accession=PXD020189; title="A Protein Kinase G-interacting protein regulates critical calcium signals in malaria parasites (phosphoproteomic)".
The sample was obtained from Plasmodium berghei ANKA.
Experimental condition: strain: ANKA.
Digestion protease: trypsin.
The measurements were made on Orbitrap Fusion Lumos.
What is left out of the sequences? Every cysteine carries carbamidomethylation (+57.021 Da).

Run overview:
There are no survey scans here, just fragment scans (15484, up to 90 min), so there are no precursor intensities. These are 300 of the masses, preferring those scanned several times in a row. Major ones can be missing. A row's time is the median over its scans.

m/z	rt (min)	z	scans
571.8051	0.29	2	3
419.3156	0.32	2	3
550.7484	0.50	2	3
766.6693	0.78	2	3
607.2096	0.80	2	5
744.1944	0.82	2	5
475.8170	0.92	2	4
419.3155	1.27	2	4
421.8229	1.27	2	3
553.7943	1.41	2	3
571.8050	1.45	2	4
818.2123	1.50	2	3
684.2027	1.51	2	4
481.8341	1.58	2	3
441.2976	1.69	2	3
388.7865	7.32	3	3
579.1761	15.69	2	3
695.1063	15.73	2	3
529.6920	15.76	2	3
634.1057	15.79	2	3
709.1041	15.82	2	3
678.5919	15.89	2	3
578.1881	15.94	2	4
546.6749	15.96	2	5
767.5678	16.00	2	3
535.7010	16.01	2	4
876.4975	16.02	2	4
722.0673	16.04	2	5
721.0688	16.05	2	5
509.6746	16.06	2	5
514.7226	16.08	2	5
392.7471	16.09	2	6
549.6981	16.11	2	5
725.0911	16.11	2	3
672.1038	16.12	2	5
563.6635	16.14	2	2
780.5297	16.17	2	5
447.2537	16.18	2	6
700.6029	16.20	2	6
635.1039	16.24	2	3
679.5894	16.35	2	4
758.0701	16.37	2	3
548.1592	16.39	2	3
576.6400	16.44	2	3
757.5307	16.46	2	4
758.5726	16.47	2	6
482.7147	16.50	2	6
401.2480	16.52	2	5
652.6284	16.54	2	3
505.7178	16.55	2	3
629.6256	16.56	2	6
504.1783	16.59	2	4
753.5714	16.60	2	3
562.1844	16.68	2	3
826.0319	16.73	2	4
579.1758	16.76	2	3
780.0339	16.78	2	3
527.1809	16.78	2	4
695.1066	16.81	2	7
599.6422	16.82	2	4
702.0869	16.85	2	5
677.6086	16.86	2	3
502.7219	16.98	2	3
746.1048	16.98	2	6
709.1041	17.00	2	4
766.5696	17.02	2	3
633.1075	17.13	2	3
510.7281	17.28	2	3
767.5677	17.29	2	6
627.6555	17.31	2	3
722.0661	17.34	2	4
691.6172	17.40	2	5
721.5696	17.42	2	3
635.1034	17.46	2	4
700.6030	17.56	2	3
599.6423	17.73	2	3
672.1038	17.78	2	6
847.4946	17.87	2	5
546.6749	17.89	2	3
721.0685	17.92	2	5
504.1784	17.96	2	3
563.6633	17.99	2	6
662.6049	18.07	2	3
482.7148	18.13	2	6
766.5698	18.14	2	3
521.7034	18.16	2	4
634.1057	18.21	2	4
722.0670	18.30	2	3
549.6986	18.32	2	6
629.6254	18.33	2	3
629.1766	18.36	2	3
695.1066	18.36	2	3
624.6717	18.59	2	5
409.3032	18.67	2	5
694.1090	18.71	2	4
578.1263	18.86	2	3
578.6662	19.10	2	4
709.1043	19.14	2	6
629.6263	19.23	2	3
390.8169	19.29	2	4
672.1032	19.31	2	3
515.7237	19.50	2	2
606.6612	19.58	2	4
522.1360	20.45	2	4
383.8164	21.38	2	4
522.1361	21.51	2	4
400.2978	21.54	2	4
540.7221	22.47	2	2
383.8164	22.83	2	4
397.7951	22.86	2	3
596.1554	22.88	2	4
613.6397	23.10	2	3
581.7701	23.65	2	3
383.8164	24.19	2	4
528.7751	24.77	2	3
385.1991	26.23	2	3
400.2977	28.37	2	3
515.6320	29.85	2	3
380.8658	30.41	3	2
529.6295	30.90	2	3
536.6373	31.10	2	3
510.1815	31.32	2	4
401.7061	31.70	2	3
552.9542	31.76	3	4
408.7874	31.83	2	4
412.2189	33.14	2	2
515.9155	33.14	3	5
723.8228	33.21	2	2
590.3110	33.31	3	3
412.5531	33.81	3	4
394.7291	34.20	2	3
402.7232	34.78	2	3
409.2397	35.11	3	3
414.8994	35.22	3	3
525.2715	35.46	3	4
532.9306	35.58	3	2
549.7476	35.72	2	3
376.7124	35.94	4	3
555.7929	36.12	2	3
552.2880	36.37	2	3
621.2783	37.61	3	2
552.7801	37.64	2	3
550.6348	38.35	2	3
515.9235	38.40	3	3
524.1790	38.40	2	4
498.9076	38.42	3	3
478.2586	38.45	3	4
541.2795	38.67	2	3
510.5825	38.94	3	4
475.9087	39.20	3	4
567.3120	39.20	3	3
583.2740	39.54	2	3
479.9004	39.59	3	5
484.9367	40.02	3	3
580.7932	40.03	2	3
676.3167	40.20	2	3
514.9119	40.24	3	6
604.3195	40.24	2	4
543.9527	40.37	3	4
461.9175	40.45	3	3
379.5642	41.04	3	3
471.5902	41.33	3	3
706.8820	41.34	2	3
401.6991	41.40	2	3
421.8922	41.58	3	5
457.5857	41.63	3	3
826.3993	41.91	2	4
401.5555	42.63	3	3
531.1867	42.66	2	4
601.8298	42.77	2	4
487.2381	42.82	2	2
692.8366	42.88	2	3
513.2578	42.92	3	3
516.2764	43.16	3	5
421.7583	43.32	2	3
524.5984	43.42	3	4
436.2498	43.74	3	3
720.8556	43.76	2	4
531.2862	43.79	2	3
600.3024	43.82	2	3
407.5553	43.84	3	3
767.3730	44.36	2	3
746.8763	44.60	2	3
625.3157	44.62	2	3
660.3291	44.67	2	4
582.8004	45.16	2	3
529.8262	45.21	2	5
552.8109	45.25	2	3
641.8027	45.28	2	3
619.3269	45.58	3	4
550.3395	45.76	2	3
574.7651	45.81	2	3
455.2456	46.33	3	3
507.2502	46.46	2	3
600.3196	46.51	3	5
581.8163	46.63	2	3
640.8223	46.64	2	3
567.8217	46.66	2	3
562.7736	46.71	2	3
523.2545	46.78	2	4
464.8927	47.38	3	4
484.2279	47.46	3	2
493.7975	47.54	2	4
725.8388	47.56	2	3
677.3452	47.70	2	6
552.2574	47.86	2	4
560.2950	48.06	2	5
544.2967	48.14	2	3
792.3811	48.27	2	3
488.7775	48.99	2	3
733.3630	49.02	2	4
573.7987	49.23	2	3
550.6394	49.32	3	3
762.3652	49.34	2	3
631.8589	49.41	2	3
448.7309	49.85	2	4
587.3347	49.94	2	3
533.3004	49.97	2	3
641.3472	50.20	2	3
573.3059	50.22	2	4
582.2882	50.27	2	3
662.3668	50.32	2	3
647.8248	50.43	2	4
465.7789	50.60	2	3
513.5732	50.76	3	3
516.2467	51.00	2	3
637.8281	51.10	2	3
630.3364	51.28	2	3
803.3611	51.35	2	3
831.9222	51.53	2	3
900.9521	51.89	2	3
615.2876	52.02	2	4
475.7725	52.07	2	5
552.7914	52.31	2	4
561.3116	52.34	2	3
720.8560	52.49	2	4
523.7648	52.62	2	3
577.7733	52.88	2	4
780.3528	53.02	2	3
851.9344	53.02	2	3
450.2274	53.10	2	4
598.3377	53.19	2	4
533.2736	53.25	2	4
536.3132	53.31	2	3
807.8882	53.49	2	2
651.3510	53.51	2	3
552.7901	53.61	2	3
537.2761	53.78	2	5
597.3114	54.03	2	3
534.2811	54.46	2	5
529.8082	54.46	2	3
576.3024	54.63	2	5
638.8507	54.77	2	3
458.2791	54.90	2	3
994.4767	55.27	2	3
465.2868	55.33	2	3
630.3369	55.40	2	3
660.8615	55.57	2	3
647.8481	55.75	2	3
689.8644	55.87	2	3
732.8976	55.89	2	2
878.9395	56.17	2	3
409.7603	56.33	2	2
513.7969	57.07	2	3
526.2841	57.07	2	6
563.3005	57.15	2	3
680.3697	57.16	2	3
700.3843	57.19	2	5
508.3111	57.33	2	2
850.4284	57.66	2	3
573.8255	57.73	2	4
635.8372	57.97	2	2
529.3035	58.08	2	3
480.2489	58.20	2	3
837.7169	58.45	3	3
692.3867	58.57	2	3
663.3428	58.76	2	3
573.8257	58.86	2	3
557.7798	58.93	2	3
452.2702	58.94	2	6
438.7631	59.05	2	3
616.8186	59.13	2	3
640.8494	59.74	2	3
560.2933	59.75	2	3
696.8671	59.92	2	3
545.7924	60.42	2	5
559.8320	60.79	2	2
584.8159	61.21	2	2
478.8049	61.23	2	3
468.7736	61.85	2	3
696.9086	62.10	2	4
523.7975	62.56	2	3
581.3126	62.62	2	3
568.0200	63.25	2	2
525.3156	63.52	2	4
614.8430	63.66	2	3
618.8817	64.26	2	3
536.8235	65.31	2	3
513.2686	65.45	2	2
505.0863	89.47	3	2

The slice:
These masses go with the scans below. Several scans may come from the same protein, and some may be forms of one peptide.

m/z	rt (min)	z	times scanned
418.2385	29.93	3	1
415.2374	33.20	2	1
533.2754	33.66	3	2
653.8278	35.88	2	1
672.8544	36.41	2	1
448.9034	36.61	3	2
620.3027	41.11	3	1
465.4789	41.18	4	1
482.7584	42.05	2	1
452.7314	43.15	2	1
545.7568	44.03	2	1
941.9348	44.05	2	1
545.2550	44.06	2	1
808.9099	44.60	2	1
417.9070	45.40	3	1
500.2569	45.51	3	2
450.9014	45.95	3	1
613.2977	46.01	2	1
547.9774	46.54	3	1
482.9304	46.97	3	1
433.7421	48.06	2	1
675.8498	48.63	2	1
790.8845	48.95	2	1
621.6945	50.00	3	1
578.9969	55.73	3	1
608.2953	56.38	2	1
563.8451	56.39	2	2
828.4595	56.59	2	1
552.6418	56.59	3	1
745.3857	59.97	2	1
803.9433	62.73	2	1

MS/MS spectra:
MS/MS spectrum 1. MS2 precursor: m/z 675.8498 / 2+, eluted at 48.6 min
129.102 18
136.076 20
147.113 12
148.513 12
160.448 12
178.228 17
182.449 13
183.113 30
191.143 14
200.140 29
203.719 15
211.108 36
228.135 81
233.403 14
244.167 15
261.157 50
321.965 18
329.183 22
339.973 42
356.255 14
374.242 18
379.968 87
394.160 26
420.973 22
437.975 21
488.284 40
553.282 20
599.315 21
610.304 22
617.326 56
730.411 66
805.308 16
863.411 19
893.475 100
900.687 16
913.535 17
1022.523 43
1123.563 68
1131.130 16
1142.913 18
Annotated peaks: 147.113: y1 +K, 261.157: y2 +N, 374.242: y3 +I, 488.284: y4 +N, 617.326: y5 +E, 730.411: y6 +I, 893.475: y7 +Y, 1022.523: y8 +E, 1123.563: y9 +T, 228.135: b2 +LN, 329.183: b3 +T, 863.411: b7, 129.102: y1-H2O, 599.315: y5-H2O, 553.282: y9-H2O(2+), 610.304: y10-H2O(2+), 211.108: b2-NH3, 200.140: a2, 394.160: TEY internal, 136.076: imm Y
Peptide candidates:
1) LNTEYIENINK, very strong
Protein: glutamate synthase (NADH) (PBANKA_1009500, A0A509AMP0)

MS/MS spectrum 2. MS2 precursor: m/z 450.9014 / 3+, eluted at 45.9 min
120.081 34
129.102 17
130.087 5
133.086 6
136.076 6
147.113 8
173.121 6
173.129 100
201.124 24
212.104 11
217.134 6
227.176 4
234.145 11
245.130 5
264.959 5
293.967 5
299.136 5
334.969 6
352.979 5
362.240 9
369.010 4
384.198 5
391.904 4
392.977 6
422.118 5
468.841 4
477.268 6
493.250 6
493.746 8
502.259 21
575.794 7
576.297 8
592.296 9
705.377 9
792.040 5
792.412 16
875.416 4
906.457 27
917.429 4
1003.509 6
Annotated peaks: 147.113: y1 +K, 234.145: y2 +S, 362.240: y3 +K, 477.268: y4 +D, 592.296: y5 +D, 705.377: y6 +L, 792.412: y7 +S, 906.457: y8 +N, 1003.509: y9 +P, 502.259: y9(2+), 575.794: y10(2+) +F, 384.198: y10(3+), 201.124: b2 +SI, 129.102: y1-H2O, 130.087: y1-NH3, 493.250: y9-H2O(2+), 493.746: y9-NH3(2+), 173.129: a2, 212.104: PN internal, 217.134: FP-CO internal, 245.130: FP internal, 299.136: PNS internal, 120.081: imm F, 576.297: y10(2+) M+1
Peptide candidates:
1) SIFPNSLDDKSK, very strong
Protein: glutamate synthase (NADH) (PBANKA_1009500, A0A509AMP0)

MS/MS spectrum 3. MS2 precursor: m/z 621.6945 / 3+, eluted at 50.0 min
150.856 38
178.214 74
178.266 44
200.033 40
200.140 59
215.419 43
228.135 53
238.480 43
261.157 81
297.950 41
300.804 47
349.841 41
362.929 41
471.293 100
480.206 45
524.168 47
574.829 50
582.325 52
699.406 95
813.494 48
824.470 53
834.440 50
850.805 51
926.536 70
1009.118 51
Annotated peaks: 261.157: y2 +NK, 471.293: y4 +PI, 699.406: y6 +VE, 926.536: y8 +NL, 824.470: b7, 582.325: y5-H2O
Peptide candidates:
1) KKNEPININLVEPINK, strong
Protein: glutamate synthase (NADH) (PBANKA_1009500, A0A509AMP0)

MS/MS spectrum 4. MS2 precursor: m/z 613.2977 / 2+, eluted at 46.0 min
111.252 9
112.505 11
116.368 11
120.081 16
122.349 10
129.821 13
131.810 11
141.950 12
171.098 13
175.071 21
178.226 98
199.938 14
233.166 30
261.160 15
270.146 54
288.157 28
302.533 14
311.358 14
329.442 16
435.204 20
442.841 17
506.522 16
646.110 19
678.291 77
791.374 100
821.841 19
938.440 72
Annotated peaks: 435.204: y3 +CQK, 678.291: y5 +NE, 791.374: y6 +I, 938.440: y7 +F, 175.071: b2 +SS, 288.157: b3 +L, 270.146: b3-H2O, 233.166: LF-CO internal, 261.160: LF internal, 120.081: imm F
Peptide candidates:
1) SSLFINECQK, very strong
Protein: glutamate synthase (NADH) (PBANKA_1009500, A0A509AMP0)

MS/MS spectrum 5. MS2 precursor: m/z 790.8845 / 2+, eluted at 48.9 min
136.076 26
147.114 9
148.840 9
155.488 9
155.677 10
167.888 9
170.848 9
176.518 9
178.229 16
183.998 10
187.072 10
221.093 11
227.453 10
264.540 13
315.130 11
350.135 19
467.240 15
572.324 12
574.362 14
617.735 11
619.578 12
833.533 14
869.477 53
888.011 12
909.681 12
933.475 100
Annotated peaks: 147.114: y1 +K, 574.362: y5, 933.475: y8 +PM[Oxidation]D, 467.240: y8(2+), 221.093: b2 +YG, 350.135: b3 +E, 869.477: y8-CH4SO, 187.072: GE internal, 315.130: GEQ internal, 136.076: imm Y
Peptide candidates:
1) YGEQGLPM[Oxidation]DTINVK, strong
Protein: glutamate synthase (NADH) (PBANKA_1009500, A0A509AMP0)

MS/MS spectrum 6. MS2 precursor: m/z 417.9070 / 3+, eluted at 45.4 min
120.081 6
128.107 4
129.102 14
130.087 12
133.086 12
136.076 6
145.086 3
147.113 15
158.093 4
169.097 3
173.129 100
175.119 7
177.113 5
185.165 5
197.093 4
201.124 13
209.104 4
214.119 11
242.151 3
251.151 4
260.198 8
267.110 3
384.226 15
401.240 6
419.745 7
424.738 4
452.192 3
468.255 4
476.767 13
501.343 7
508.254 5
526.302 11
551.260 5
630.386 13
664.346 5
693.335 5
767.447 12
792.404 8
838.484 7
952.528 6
Annotated peaks: 147.113: y1 +K, 260.198: y2 +I, 501.343: y4 +LQ, 630.386: y5 +E, 767.447: y6 +H, 384.226: y6(2+), 838.484: y7 +A, 419.745: y7(2+), 952.528: y8 +N, 476.767: y8(2+), 526.302: y9(2+) +V, 201.124: b2 +SL, 129.102: y1-H2O, 130.087: y1-NH3, 468.255: y8-NH3(2+), 173.129: a2, 209.104: AH internal, 214.119: VN internal, 242.151: LQ internal, 267.110: HE internal, 452.192: NAHE internal, 508.254: HELQ internal
Peptide candidates:
1) SLVNAHELQIK, very strong
Protein: glutamate synthase (NADH) (PBANKA_1009500, A0A509AMP0)

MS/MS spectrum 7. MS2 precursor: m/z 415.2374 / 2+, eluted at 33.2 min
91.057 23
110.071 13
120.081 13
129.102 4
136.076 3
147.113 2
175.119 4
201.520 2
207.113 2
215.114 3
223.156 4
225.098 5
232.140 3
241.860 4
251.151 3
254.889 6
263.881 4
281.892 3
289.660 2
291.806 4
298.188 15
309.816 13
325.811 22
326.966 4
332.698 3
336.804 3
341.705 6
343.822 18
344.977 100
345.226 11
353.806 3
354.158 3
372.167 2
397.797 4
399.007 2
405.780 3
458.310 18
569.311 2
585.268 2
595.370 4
Annotated peaks: 175.119: y1 +R, 232.140: y2 +G, 345.226: y3 +I, 458.310: y4 +I, 595.370: y5 +H, 298.188: y5(2+), 341.705: y6(2+) +S, 372.167: b3 +FSH, 215.114: y2-NH3, 332.698: y6-H2O(2+), 354.158: b3-H2O, 207.113: a2, 110.071: imm H, 120.081: imm F
Peptide candidates:
1) FSHIIGR, very strong
Protein: glutamate synthase (NADH) (PBANKA_1009500, A0A509AMP0)

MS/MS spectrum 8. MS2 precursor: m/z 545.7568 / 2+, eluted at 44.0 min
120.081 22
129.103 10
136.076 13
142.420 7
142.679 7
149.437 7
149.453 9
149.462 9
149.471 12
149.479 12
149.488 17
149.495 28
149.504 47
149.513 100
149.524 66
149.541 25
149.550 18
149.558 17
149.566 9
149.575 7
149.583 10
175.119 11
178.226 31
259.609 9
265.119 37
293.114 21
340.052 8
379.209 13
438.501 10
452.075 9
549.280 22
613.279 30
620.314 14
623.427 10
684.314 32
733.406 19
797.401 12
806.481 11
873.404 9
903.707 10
Annotated peaks: 175.119: y1 +R, 379.209: y3 +GF, 613.279: y5 +SM[Oxidation], 684.314: y6 +A, 797.401: y7 +L, 293.114: b2 +EY, 549.280: y5-CH4SO, 620.314: y6-CH4SO, 733.406: y7-CH4SO, 265.119: a2, 120.081: imm F, 136.076: imm Y
Peptide candidates:
1) EYLASM[Oxidation]GFR at M+1, very strong
Protein: glutamate synthase (NADH) (PBANKA_1009500, A0A509AMP0)

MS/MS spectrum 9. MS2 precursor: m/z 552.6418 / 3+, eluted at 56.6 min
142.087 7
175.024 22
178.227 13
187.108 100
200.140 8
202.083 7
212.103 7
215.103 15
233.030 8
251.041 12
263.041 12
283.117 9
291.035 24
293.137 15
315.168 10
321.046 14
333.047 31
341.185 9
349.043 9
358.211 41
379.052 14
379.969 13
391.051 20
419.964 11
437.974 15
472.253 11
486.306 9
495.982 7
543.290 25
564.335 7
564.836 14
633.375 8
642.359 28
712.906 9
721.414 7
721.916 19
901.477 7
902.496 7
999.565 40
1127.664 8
Annotated peaks: 358.211: y3 +PNK, 472.253: y4 +N, 543.290: y5 +A, 642.359: y6 +V, 999.565: y9 +PFL, 1127.664: y10 +K, 564.335: y10(2+), 721.414: y13(2+) +NSI, 215.103: b2 +DV, 901.477: b8, 341.185: y3-NH3, 712.906: y13-NH3(2+), 187.108: a2, 202.083: NS internal, 212.103: NP internal, 315.168: NSI internal, 486.306: IKPF internal
Peptide candidates:
1) DVNSIKPFLVANPNK, very strong
Protein: glutamate synthase (NADH) (PBANKA_1009500, A0A509AMP0)

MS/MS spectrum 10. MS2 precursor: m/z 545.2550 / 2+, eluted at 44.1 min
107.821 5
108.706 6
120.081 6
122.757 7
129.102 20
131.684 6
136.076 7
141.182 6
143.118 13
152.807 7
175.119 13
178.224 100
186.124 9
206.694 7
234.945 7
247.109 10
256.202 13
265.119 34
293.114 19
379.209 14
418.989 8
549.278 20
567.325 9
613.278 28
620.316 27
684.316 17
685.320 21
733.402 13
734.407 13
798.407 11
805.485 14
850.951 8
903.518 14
Annotated peaks: 175.119: y1 +R, 379.209: y3 +GF, 613.278: y5 +SM[Oxidation], 684.316: y6 +A, 293.114: b2 +EY, 549.278: y5-CH4SO, 620.316: y6-CH4SO, 733.402: y7-CH4SO, 265.119: a2, 120.081: imm F, 136.076: imm Y
Peptide candidates:
1) EYLASM[Oxidation]GFR, very strong
Protein: glutamate synthase (NADH) (PBANKA_1009500, A0A509AMP0)

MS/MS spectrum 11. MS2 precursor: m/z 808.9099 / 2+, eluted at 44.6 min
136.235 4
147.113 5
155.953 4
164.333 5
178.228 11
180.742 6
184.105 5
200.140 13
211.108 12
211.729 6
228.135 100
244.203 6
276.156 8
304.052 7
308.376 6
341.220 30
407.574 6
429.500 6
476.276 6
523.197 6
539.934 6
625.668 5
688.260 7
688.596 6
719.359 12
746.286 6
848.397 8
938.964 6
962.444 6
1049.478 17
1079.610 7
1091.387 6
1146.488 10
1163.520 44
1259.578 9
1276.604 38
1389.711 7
Annotated peaks: 147.113: y1 +K, 276.156: y2 +E, 476.276: y4 +TV, 719.359: y6 +NE, 848.397: y7 +E, 962.444: y8 +N, 1049.478: y9 +S, 1163.520: y10 +N, 1276.604: y11 +I, 228.135: b2 +IN, 341.220: b3 +I, 1146.488: y10-NH3, 1259.578: y11-NH3, 211.108: b2-NH3, 200.140: a2
Peptide candidates:
1) INIINSNENETVEK, very strong
Protein: glutamate synthase (NADH) (PBANKA_1009500, A0A509AMP0)

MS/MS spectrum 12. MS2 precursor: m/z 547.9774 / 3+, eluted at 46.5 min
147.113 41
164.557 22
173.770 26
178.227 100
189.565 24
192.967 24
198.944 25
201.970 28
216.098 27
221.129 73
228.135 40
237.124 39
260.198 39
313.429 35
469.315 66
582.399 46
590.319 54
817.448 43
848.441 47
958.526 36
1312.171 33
Annotated peaks: 147.113: y1 +K, 260.198: y2 +I, 590.319: y5 +NTD, 817.448: y7 +NL, 469.315: b4, 582.399: b5 +I
Peptide candidates:
1) KQVLINENLNTDIK, strong
Protein: glutamate synthase (NADH) (PBANKA_1009500, A0A509AMP0)

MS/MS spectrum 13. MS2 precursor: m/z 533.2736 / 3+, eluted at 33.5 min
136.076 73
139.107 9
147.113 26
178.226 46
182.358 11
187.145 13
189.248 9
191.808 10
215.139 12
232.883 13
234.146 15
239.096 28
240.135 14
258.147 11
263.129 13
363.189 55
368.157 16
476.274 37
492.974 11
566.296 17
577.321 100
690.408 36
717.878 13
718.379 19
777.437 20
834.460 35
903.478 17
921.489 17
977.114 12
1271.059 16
Annotated peaks: 147.113: y1 +K, 363.189: y3 +SE, 476.274: y4 +L, 577.321: y5 +T, 690.408: y6 +L, 777.437: y7 +S, 834.460: y8 +G, 921.489: y9 +S, 717.878: y13(2+), 258.147: y2-H2O, 903.478: y9-H2O, 187.145: LT-CO internal, 215.139: LT internal, 136.076: imm Y, 718.379: y13(2+) M+1
Peptide candidates:
1) YKEQQSGSLTLSEK, very strong
Protein: glutamate synthase (NADH) (PBANKA_1009500, A0A509AMP0)

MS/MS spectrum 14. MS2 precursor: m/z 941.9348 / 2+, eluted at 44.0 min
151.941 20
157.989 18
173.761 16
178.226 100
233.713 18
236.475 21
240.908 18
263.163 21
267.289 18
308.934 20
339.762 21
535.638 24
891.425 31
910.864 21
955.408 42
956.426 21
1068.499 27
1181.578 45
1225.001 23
Annotated peaks: 955.408: y11, 1068.499: y12 +I, 1181.578: y13 +L
Peptide candidates:
1) GNCEQILISGM[Oxidation]SGGTGASK, weak
Protein: glutamate synthase (NADH) (PBANKA_1009500, A0A509AMP0), if the peptide is right

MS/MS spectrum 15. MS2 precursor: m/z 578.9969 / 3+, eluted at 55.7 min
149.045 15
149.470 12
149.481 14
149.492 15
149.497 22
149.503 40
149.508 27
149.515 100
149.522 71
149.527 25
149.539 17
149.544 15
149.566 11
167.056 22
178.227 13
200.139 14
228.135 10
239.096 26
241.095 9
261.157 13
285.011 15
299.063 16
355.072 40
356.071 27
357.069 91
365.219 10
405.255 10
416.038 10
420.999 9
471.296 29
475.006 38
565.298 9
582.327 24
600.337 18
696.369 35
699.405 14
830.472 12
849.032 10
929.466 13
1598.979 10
Relative to scan 3, the neutral mass is about 128.09 Da lighter. The peaks in common include scan 3's y2, y4 and y6. Shifted by that mass: that scan's b7 to 696.369 (b6 here).
Annotated peaks: 261.157: y2 +NK, 471.296: y4 +PI, 600.337: y5 +E, 699.405: y6 +V, 582.327: b5, 696.369: b6 +N, 565.298: b5-NH3
Peptide candidates:
1) KNEPININLVEPINK, strong
Protein: glutamate synthase (NADH) (PBANKA_1009500, A0A509AMP0)

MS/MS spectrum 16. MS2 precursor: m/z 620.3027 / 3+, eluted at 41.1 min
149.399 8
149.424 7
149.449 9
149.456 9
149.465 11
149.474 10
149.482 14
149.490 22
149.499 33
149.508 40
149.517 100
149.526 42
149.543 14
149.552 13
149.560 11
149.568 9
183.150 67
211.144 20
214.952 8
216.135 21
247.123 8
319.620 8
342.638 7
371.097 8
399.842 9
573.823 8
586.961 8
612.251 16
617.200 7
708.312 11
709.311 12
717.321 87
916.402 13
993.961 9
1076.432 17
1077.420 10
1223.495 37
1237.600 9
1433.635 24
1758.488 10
Annotated peaks: 916.402: y7, 1076.432: y8 +C, 1223.495: y9 +F, 612.251: y9(2+), 1433.635: y11 +PI, 717.321: y11(2+), 216.135: b2 +SK, 708.312: y11-H2O(2+)
Peptide candidates:
1) SKPIPIFCCETQNHK, strong
Protein: glutamate synthase (NADH) (PBANKA_1009500, A0A509AMP0)

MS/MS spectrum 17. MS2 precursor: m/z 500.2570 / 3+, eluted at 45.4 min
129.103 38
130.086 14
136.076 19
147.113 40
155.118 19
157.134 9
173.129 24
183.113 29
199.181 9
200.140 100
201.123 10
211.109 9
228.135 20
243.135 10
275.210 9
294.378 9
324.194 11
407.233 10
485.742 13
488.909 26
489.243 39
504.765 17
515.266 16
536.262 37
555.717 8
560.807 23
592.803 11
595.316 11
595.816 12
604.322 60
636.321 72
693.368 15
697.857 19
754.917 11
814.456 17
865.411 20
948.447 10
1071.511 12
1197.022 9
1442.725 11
Annotated peaks: 147.113: y1 +K, 407.233: y3 +M[Oxidation]L, 485.742: y7(2+), 1071.511: y8 +T, 536.262: y8(2+), 592.803: y9(2+) +L, 636.321: y10(2+) +S, 228.135: b2 +NL, 129.103: y1-H2O, 130.086: y1-NH3, 560.807: y9-CH4SO(2+), 604.322: y10-CH4SO(2+), 211.109: b2-NH3, 200.140: a2, 173.129: LS-CO internal, 183.113: LS-H2O internal, 201.123: LS internal, 136.076: imm Y
Peptide candidates:
1) NLSLTYREDM[Oxidation]LK, very strong
Protein: glutamate synthase (NADH) (PBANKA_1009500, A0A509AMP0)

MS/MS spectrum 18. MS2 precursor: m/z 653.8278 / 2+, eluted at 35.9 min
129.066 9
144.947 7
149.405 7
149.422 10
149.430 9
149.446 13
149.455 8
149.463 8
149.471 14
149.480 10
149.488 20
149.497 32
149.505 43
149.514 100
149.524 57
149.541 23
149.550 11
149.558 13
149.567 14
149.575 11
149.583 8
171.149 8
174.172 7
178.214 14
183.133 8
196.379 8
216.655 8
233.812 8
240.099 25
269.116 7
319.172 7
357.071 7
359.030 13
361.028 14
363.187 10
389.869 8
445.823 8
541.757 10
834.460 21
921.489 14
Compared with scan 13, this peptide measures about 291.16 Da lighter. Shared peaks include that scan's y3, y8 and y9.
Annotated peaks: 363.187: y3 +SEK, 834.460: y8, 921.489: y9 +S, 240.099: b2-H2O
Peptide candidates:
1) EQQSGSLTLSEK, strong
Protein: glutamate synthase (NADH) (PBANKA_1009500, A0A509AMP0)

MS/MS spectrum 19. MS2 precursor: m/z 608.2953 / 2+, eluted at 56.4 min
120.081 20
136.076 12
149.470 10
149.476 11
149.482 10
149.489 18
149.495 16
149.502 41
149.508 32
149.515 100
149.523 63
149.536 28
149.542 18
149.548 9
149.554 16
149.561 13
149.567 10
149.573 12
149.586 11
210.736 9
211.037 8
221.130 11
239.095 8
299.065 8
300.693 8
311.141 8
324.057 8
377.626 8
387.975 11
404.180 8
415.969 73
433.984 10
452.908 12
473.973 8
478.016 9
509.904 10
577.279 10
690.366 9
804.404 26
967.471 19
Annotated peaks: 577.279: y4, 690.366: y5 +L, 804.404: y6 +N, 967.471: y7 +Y, 221.130: a2, 120.081: imm F, 136.076: imm Y
Peptide candidates:
1) FTYNLELCR, strong
Protein: glutamate synthase (NADH) (PBANKA_1009500, A0A509AMP0)

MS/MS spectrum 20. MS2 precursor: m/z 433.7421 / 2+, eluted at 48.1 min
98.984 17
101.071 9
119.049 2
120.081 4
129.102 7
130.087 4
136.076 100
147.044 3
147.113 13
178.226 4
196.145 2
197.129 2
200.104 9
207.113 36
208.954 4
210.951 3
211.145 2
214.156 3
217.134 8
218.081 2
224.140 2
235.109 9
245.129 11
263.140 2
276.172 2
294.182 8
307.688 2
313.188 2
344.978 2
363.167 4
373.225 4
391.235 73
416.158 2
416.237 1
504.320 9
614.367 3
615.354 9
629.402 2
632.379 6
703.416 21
Annotated peaks: 147.113: y1 +K, 294.182: y2 +F, 391.235: y3 +P, 504.320: y4 +I, 632.379: y5 +Q, 703.416: y6 +A, 235.109: b2 +YA, 363.167: b3 +Q, 129.102: y1-H2O, 130.087: y1-NH3, 276.172: y2-H2O, 373.225: y3-H2O, 615.354: y5-NH3, 207.113: a2, 200.104: AQ internal, 211.145: IP internal, 217.134: PF-CO internal, 245.129: PF internal, 313.188: AQI internal, 101.071: imm Q, 120.081: imm F, 136.076: imm Y
Peptide candidates:
1) YAQIPFK, very strong
Protein: glutamate synthase (NADH) (PBANKA_1009500, A0A509AMP0)

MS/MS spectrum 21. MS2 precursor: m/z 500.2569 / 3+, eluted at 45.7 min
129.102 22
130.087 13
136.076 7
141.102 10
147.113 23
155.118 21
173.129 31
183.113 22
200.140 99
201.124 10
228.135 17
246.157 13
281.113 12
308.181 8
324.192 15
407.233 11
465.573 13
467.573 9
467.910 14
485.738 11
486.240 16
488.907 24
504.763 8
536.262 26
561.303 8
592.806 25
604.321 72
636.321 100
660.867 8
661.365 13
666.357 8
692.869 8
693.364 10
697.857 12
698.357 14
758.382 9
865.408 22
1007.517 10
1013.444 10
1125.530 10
The same precursor as scan 17 and at about the same time. Shared peaks include scan 17's b2, y1, y3, y7(2+), y8(2+), y9(2+) and y10(2+).
Annotated peaks: 147.113: y1 +K, 407.233: y3 +M[Oxidation]L, 485.738: y7(2+), 536.262: y8(2+) +T, 592.806: y9(2+) +L, 636.321: y10(2+) +S, 692.869: y11(2+) +L, 228.135: b2 +NL, 129.102: y1-H2O, 130.087: y1-NH3, 1007.517: y8-CH4SO, 604.321: y10-CH4SO(2+), 660.867: y11-CH4SO(2+), 200.140: a2, 173.129: LS-CO internal, 183.113: LS-H2O internal, 201.124: LS internal, 136.076: imm Y, 661.365: y11-CH4SO(2+) M+1, 693.364: y11(2+) M+1
Peptide candidates:
1) NLSLTYREDM[Oxidation]LK, very strong
Protein: glutamate synthase (NADH) (PBANKA_1009500, A0A509AMP0)

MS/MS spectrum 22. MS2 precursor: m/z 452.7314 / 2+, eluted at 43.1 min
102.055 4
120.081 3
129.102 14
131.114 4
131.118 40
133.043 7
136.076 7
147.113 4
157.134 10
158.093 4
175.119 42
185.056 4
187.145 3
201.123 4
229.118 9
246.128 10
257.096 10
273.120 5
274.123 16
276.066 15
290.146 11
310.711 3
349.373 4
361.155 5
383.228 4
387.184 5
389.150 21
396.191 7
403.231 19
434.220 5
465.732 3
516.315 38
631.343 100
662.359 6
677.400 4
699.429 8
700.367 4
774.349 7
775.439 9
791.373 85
Annotated peaks: 175.119: y1 +R, 290.146: y2 +D, 403.231: y3 +I, 516.315: y4 +I, 631.343: y5 +D, 791.373: y6 +C, 396.191: y6(2+), 274.123: b2 +LC, 389.150: b3 +D, 158.093: y1-NH3, 273.120: y2-NH3, 774.349: y6-NH3, 387.184: y6-H2O(2+), 246.128: a2, 361.155: a3, 201.123: DI-CO internal, 229.118: DI internal, 276.066: CD internal, 133.043: imm C(cam)
Peptide candidates:
1) LCDIIDR, very strong
Protein: glutamate synthase (NADH) (PBANKA_1009500, A0A509AMP0)

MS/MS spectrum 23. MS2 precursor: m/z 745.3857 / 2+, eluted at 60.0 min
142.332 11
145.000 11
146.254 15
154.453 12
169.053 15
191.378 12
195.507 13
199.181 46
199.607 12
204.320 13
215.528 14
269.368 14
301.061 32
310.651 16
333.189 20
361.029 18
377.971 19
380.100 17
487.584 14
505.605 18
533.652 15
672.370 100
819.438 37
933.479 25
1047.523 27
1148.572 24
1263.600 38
Annotated peaks: 333.189: y3 +TGR, 672.370: y6 +PEI, 819.438: y7 +F, 933.479: y8 +N, 1047.523: y9 +N, 1148.572: y10 +T, 1263.600: y11 +D, 199.181: a2
Peptide candidates:
1) LLDTNNFPEITGR, very strong
Protein: glutamate synthase (NADH) (PBANKA_1009500, A0A509AMP0)

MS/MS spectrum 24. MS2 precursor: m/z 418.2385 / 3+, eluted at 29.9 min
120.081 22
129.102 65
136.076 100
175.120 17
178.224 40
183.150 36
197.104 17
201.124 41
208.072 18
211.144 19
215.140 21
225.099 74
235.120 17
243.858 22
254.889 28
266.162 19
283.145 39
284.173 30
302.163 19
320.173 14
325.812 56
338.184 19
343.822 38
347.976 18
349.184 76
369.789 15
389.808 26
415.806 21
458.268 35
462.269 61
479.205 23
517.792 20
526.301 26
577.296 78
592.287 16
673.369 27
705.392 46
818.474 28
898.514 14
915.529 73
Annotated peaks: 175.120: y1 +R, 349.184: y3 +SS, 462.269: y4 +I, 577.296: y5 +D, 705.392: y6 +K, 818.474: y7 +L, 915.529: y8 +P, 458.268: y8(2+), 201.124: b2 +LS, 338.184: b3 +H, 517.792: y9-H2O(2+), 320.173: b3-H2O
Peptide candidates:
1) LSHPLKDISSR, very strong
Protein: glutamate synthase (NADH) (PBANKA_1009500, A0A509AMP0)

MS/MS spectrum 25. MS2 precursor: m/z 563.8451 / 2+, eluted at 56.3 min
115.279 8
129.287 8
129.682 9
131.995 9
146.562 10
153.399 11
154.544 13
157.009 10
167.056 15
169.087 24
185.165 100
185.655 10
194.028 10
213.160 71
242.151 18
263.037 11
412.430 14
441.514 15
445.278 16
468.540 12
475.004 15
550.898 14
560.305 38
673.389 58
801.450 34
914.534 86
Annotated peaks: 445.278: y4, 560.305: y5 +D, 673.389: y6 +I, 801.450: y7 +Q, 914.534: y8 +L, 213.160: b2 +VI, 185.165: a2, 242.151: LQ internal
Peptide candidates:
1) VILQIDGQLK, very strong
Protein: glutamate synthase (NADH) (PBANKA_1009500, A0A509AMP0)

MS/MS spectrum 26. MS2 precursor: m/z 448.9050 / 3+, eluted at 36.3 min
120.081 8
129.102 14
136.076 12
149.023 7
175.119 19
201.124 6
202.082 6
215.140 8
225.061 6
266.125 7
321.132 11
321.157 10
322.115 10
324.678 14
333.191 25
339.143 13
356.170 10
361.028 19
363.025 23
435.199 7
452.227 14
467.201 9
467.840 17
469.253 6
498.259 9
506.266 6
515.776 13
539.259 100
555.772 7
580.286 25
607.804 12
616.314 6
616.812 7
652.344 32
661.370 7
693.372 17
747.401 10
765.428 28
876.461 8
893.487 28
Annotated peaks: 175.119: y1 +R, 539.259: y4 +SNY, 652.344: y5 +I, 765.428: y6 +L, 515.776: y8(2+) +HQ, 616.314: y10(2+) +SN, 201.124: b2 +LS, 452.227: b4 +NH, 580.286: b5 +Q, 693.372: b6 +L, 893.487: b8 +IS, 321.157: y2-NH3, 607.804: y10-NH3(2+), 435.199: b4-NH3, 876.461: b8-NH3, 202.082: SN internal, 266.125: HQ internal, 321.132: SNH-H2O internal, 339.143: SNH internal, 467.201: SNHQ internal, 136.076: imm Y, 616.812: y10(2+) M+1
Peptide candidates:
1) LSNHQLISNYR, very strong
Protein: glutamate synthase (NADH) (PBANKA_1009500, A0A509AMP0)

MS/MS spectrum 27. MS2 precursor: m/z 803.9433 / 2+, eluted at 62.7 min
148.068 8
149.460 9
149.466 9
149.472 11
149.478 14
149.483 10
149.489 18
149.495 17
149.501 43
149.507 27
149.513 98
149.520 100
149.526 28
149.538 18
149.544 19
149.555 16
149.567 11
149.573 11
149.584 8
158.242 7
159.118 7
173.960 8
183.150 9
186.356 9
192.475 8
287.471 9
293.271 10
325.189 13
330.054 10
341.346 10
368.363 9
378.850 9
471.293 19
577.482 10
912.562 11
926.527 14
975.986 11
Annotated peaks: 471.293: y4, 926.527: y8
Peptide candidates:
1) NEPININLVEPINK, weak
Protein: glutamate synthase (NADH) (PBANKA_1009500, A0A509AMP0), if the peptide is right

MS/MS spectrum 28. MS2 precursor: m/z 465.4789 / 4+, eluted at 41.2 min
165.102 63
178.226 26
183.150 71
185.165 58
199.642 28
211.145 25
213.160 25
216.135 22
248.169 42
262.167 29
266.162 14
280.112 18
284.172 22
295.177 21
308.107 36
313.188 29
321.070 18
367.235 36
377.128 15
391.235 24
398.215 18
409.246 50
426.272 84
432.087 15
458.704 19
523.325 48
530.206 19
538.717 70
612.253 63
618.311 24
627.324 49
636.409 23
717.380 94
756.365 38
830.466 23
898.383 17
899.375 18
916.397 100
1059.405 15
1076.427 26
Same neutral mass as scan 16, at another charge and at about the same time. The peaks in common include that scan's b2, y7, y8 and y9(2+).
Annotated peaks: 284.172: y2 +HK, 398.215: y3 +N, 627.324: y5 +TQ, 756.365: y6 +E, 916.397: y7 +C, 458.704: y7(2+), 1076.427: y8 +C, 538.717: y8(2+), 612.253: y9(2+) +F, 216.135: b2 +SK, 313.188: b3 +P, 426.272: b4 +I, 523.325: b5 +P, 262.167: b5(2+), 636.409: b6 +I, 266.162: y2-H2O, 898.383: y7-H2O, 899.375: y7-NH3, 1059.405: y8-NH3, 530.206: y8-NH3(2+), 295.177: b3-H2O, 409.246: b4-NH3, 183.150: PI-CO internal, 211.145: PI internal, 280.112: FC-CO internal, 308.107: FC internal, 321.070: CC internal
Peptide candidates:
1) SKPIPIFCCETQNHK, very strong
Protein: glutamate synthase (NADH) (PBANKA_1009500, A0A509AMP0)

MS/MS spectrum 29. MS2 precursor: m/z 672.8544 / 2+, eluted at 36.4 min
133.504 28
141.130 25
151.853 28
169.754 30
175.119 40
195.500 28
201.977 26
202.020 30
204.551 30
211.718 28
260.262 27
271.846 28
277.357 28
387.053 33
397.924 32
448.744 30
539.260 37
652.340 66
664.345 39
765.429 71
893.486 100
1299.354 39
The same neutral mass as scan 26, in a different charge state and at about the same time. The peaks in common include scan 26's b8, y1, y4, y5 and y6.
Annotated peaks: 175.119: y1 +R, 539.260: y4 +SNY, 652.340: y5 +I, 765.429: y6 +L, 893.486: b8, 664.345: precursor-NH3(2+)
Peptide candidates:
1) LSNHQLISNYR, very strong
Protein: glutamate synthase (NADH) (PBANKA_1009500, A0A509AMP0)

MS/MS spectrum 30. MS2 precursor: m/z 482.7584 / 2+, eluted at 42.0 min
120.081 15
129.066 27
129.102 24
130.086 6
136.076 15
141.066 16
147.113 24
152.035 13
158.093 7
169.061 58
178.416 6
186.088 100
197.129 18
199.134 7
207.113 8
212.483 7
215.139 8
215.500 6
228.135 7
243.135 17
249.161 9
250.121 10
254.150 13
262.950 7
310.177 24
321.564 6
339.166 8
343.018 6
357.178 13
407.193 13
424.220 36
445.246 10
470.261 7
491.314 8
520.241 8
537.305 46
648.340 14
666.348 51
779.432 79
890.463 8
Annotated peaks: 147.113: y1 +K, 310.177: y2 +Y, 424.220: y3 +N, 537.305: y4 +I, 666.348: y5 +E, 779.432: y6 +L, 186.088: b2 +GQ, 129.102: y1-H2O, 130.086: y1-NH3, 407.193: y3-NH3, 648.340: y5-H2O, 890.463: y7-NH3, 445.246: y7-H2O(2+), 169.061: b2-NH3, 158.093: a2, 215.139: LE-CO internal, 228.135: IN internal, 243.135: LE internal, 339.166: EIN-H2O internal, 357.178: EIN internal, 470.261: LEIN internal, 520.241: EINY internal, 136.076: imm Y
Peptide candidates:
1) GQLEINYK, very strong
Protein: glutamate synthase (NADH) (PBANKA_1009500, A0A509AMP0)

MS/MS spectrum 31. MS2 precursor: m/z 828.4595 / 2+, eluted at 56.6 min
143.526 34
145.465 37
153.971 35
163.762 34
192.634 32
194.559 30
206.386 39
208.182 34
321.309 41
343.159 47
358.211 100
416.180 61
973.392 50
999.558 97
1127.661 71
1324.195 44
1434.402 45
Same neutral mass as scan 9, at another charge and at about the same time. Shared peaks include that scan's y3, y9 and y10.
Annotated peaks: 358.211: y3 +PNK, 999.558: y9, 1127.661: y10 +K, 416.180: b4
Peptide candidates:
1) DVNSIKPFLVANPNK, strong
Protein: glutamate synthase (NADH) (PBANKA_1009500, A0A509AMP0)

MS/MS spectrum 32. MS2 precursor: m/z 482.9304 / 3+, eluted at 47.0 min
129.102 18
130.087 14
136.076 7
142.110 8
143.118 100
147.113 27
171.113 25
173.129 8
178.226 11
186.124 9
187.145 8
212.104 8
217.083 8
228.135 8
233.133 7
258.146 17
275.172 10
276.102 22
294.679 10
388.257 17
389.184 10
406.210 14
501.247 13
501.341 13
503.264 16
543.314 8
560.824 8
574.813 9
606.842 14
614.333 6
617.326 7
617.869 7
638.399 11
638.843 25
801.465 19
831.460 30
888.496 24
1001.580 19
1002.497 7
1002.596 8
Annotated peaks: 147.113: y1 +K, 275.172: y2 +Q, 388.257: y3 +I, 501.341: y4 +I, 638.399: y5 +H, 801.465: y6 +Y, 888.496: y7 +S, 1001.580: y8 +L, 574.813: y9(2+) +M[Oxidation], 638.843: y11(2+) +GA, 171.113: b2 +AV, 228.135: b3 +G, 129.102: y1-H2O, 130.087: y1-NH3, 258.146: y2-NH3, 606.842: y11-CH4SO(2+), 143.118: a2, 276.102: GAM[Oxidation] internal, 389.184: GAM[Oxidation]L internal, 501.247: LSYH internal, 136.076: imm Y
Peptide candidates:
1) AVGAM[Oxidation]LSYHIIQK, very strong
Protein: glutamate synthase (NADH) (PBANKA_1009500, A0A509AMP0)

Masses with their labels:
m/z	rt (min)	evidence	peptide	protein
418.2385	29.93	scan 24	LSHPLKDISSR	glutamate synthase (NADH) (A0A509AMP0)
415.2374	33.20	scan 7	FSHIIGR	glutamate synthase (NADH) (A0A509AMP0)
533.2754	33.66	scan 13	YKEQQSGSLTLSEK	glutamate synthase (NADH) (A0A509AMP0)
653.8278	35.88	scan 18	EQQSGSLTLSEK	glutamate synthase (NADH) (A0A509AMP0)
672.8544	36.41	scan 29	LSNHQLISNYR	glutamate synthase (NADH) (A0A509AMP0)
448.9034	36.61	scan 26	LSNHQLISNYR	glutamate synthase (NADH) (A0A509AMP0)
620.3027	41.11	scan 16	SKPIPIFCCETQNHK	glutamate synthase (NADH) (A0A509AMP0)
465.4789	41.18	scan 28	SKPIPIFCCETQNHK	glutamate synthase (NADH) (A0A509AMP0)
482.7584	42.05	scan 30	GQLEINYK	glutamate synthase (NADH) (A0A509AMP0)
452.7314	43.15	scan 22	LCDIIDR	glutamate synthase (NADH) (A0A509AMP0)
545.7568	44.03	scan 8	EYLASM[Oxidation]GFR at M+1	glutamate synthase (NADH) (A0A509AMP0)
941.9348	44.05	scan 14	GNCEQILISGM[Oxidation]SGGTGASK (uncertain)	glutamate synthase (NADH) (A0A509AMP0), if the peptide is right
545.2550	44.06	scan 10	EYLASM[Oxidation]GFR	glutamate synthase (NADH) (A0A509AMP0)
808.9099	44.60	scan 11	INIINSNENETVEK	glutamate synthase (NADH) (A0A509AMP0)
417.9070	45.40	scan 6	SLVNAHELQIK	glutamate synthase (NADH) (A0A509AMP0)
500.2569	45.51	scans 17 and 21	NLSLTYREDM[Oxidation]LK	glutamate synthase (NADH) (A0A509AMP0)
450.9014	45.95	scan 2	SIFPNSLDDKSK	glutamate synthase (NADH) (A0A509AMP0)
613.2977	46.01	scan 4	SSLFINECQK	glutamate synthase (NADH) (A0A509AMP0)
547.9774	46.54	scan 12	KQVLINENLNTDIK	glutamate synthase (NADH) (A0A509AMP0)
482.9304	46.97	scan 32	AVGAM[Oxidation]LSYHIIQK	glutamate synthase (NADH) (A0A509AMP0)
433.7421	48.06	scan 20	YAQIPFK	glutamate synthase (NADH) (A0A509AMP0)
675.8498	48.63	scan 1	LNTEYIENINK	glutamate synthase (NADH) (A0A509AMP0)
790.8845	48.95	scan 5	YGEQGLPM[Oxidation]DTINVK	glutamate synthase (NADH) (A0A509AMP0)
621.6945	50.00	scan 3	KKNEPININLVEPINK	glutamate synthase (NADH) (A0A509AMP0)
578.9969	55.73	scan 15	KNEPININLVEPINK	glutamate synthase (NADH) (A0A509AMP0)
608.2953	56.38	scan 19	FTYNLELCR	glutamate synthase (NADH) (A0A509AMP0)
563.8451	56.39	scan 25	VILQIDGQLK	glutamate synthase (NADH) (A0A509AMP0)
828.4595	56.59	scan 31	DVNSIKPFLVANPNK	glutamate synthase (NADH) (A0A509AMP0)
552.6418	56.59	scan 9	DVNSIKPFLVANPNK	glutamate synthase (NADH) (A0A509AMP0)
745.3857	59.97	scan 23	LLDTNNFPEITGR	glutamate synthase (NADH) (A0A509AMP0)
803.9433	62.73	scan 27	NEPININLVEPINK (uncertain)	glutamate synthase (NADH) (A0A509AMP0), if the peptide is right

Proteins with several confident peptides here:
- Scans 1, 2, 3, 4, 5, 6, 7, 8, 9, 10, 11, 12, 13, 15, 16, 17, 18, 19, 20, 21, 22, 23, 24, 25, 26, 28, 29, 30, 31 and 32: 25 peptides of glutamate synthase (NADH) (PBANKA_1009500, A0A509AMP0). These scans cover residues 975-985, 1128-1135, 1145-1160, 1237-1247, 1381-1390, 1464-1472, 1474-1480, 1564-1577, 1581-1594, 1684-1695, 1726-1747, 1775-1801, 1846-1855, 2115-2123, 2132-2138, 2147-2158, 2245-2255, 2280-2293, 2307-2321, 2331-2341 and 2413-2425 of its 2962 residues. Scans 14 and 27 may belong here too.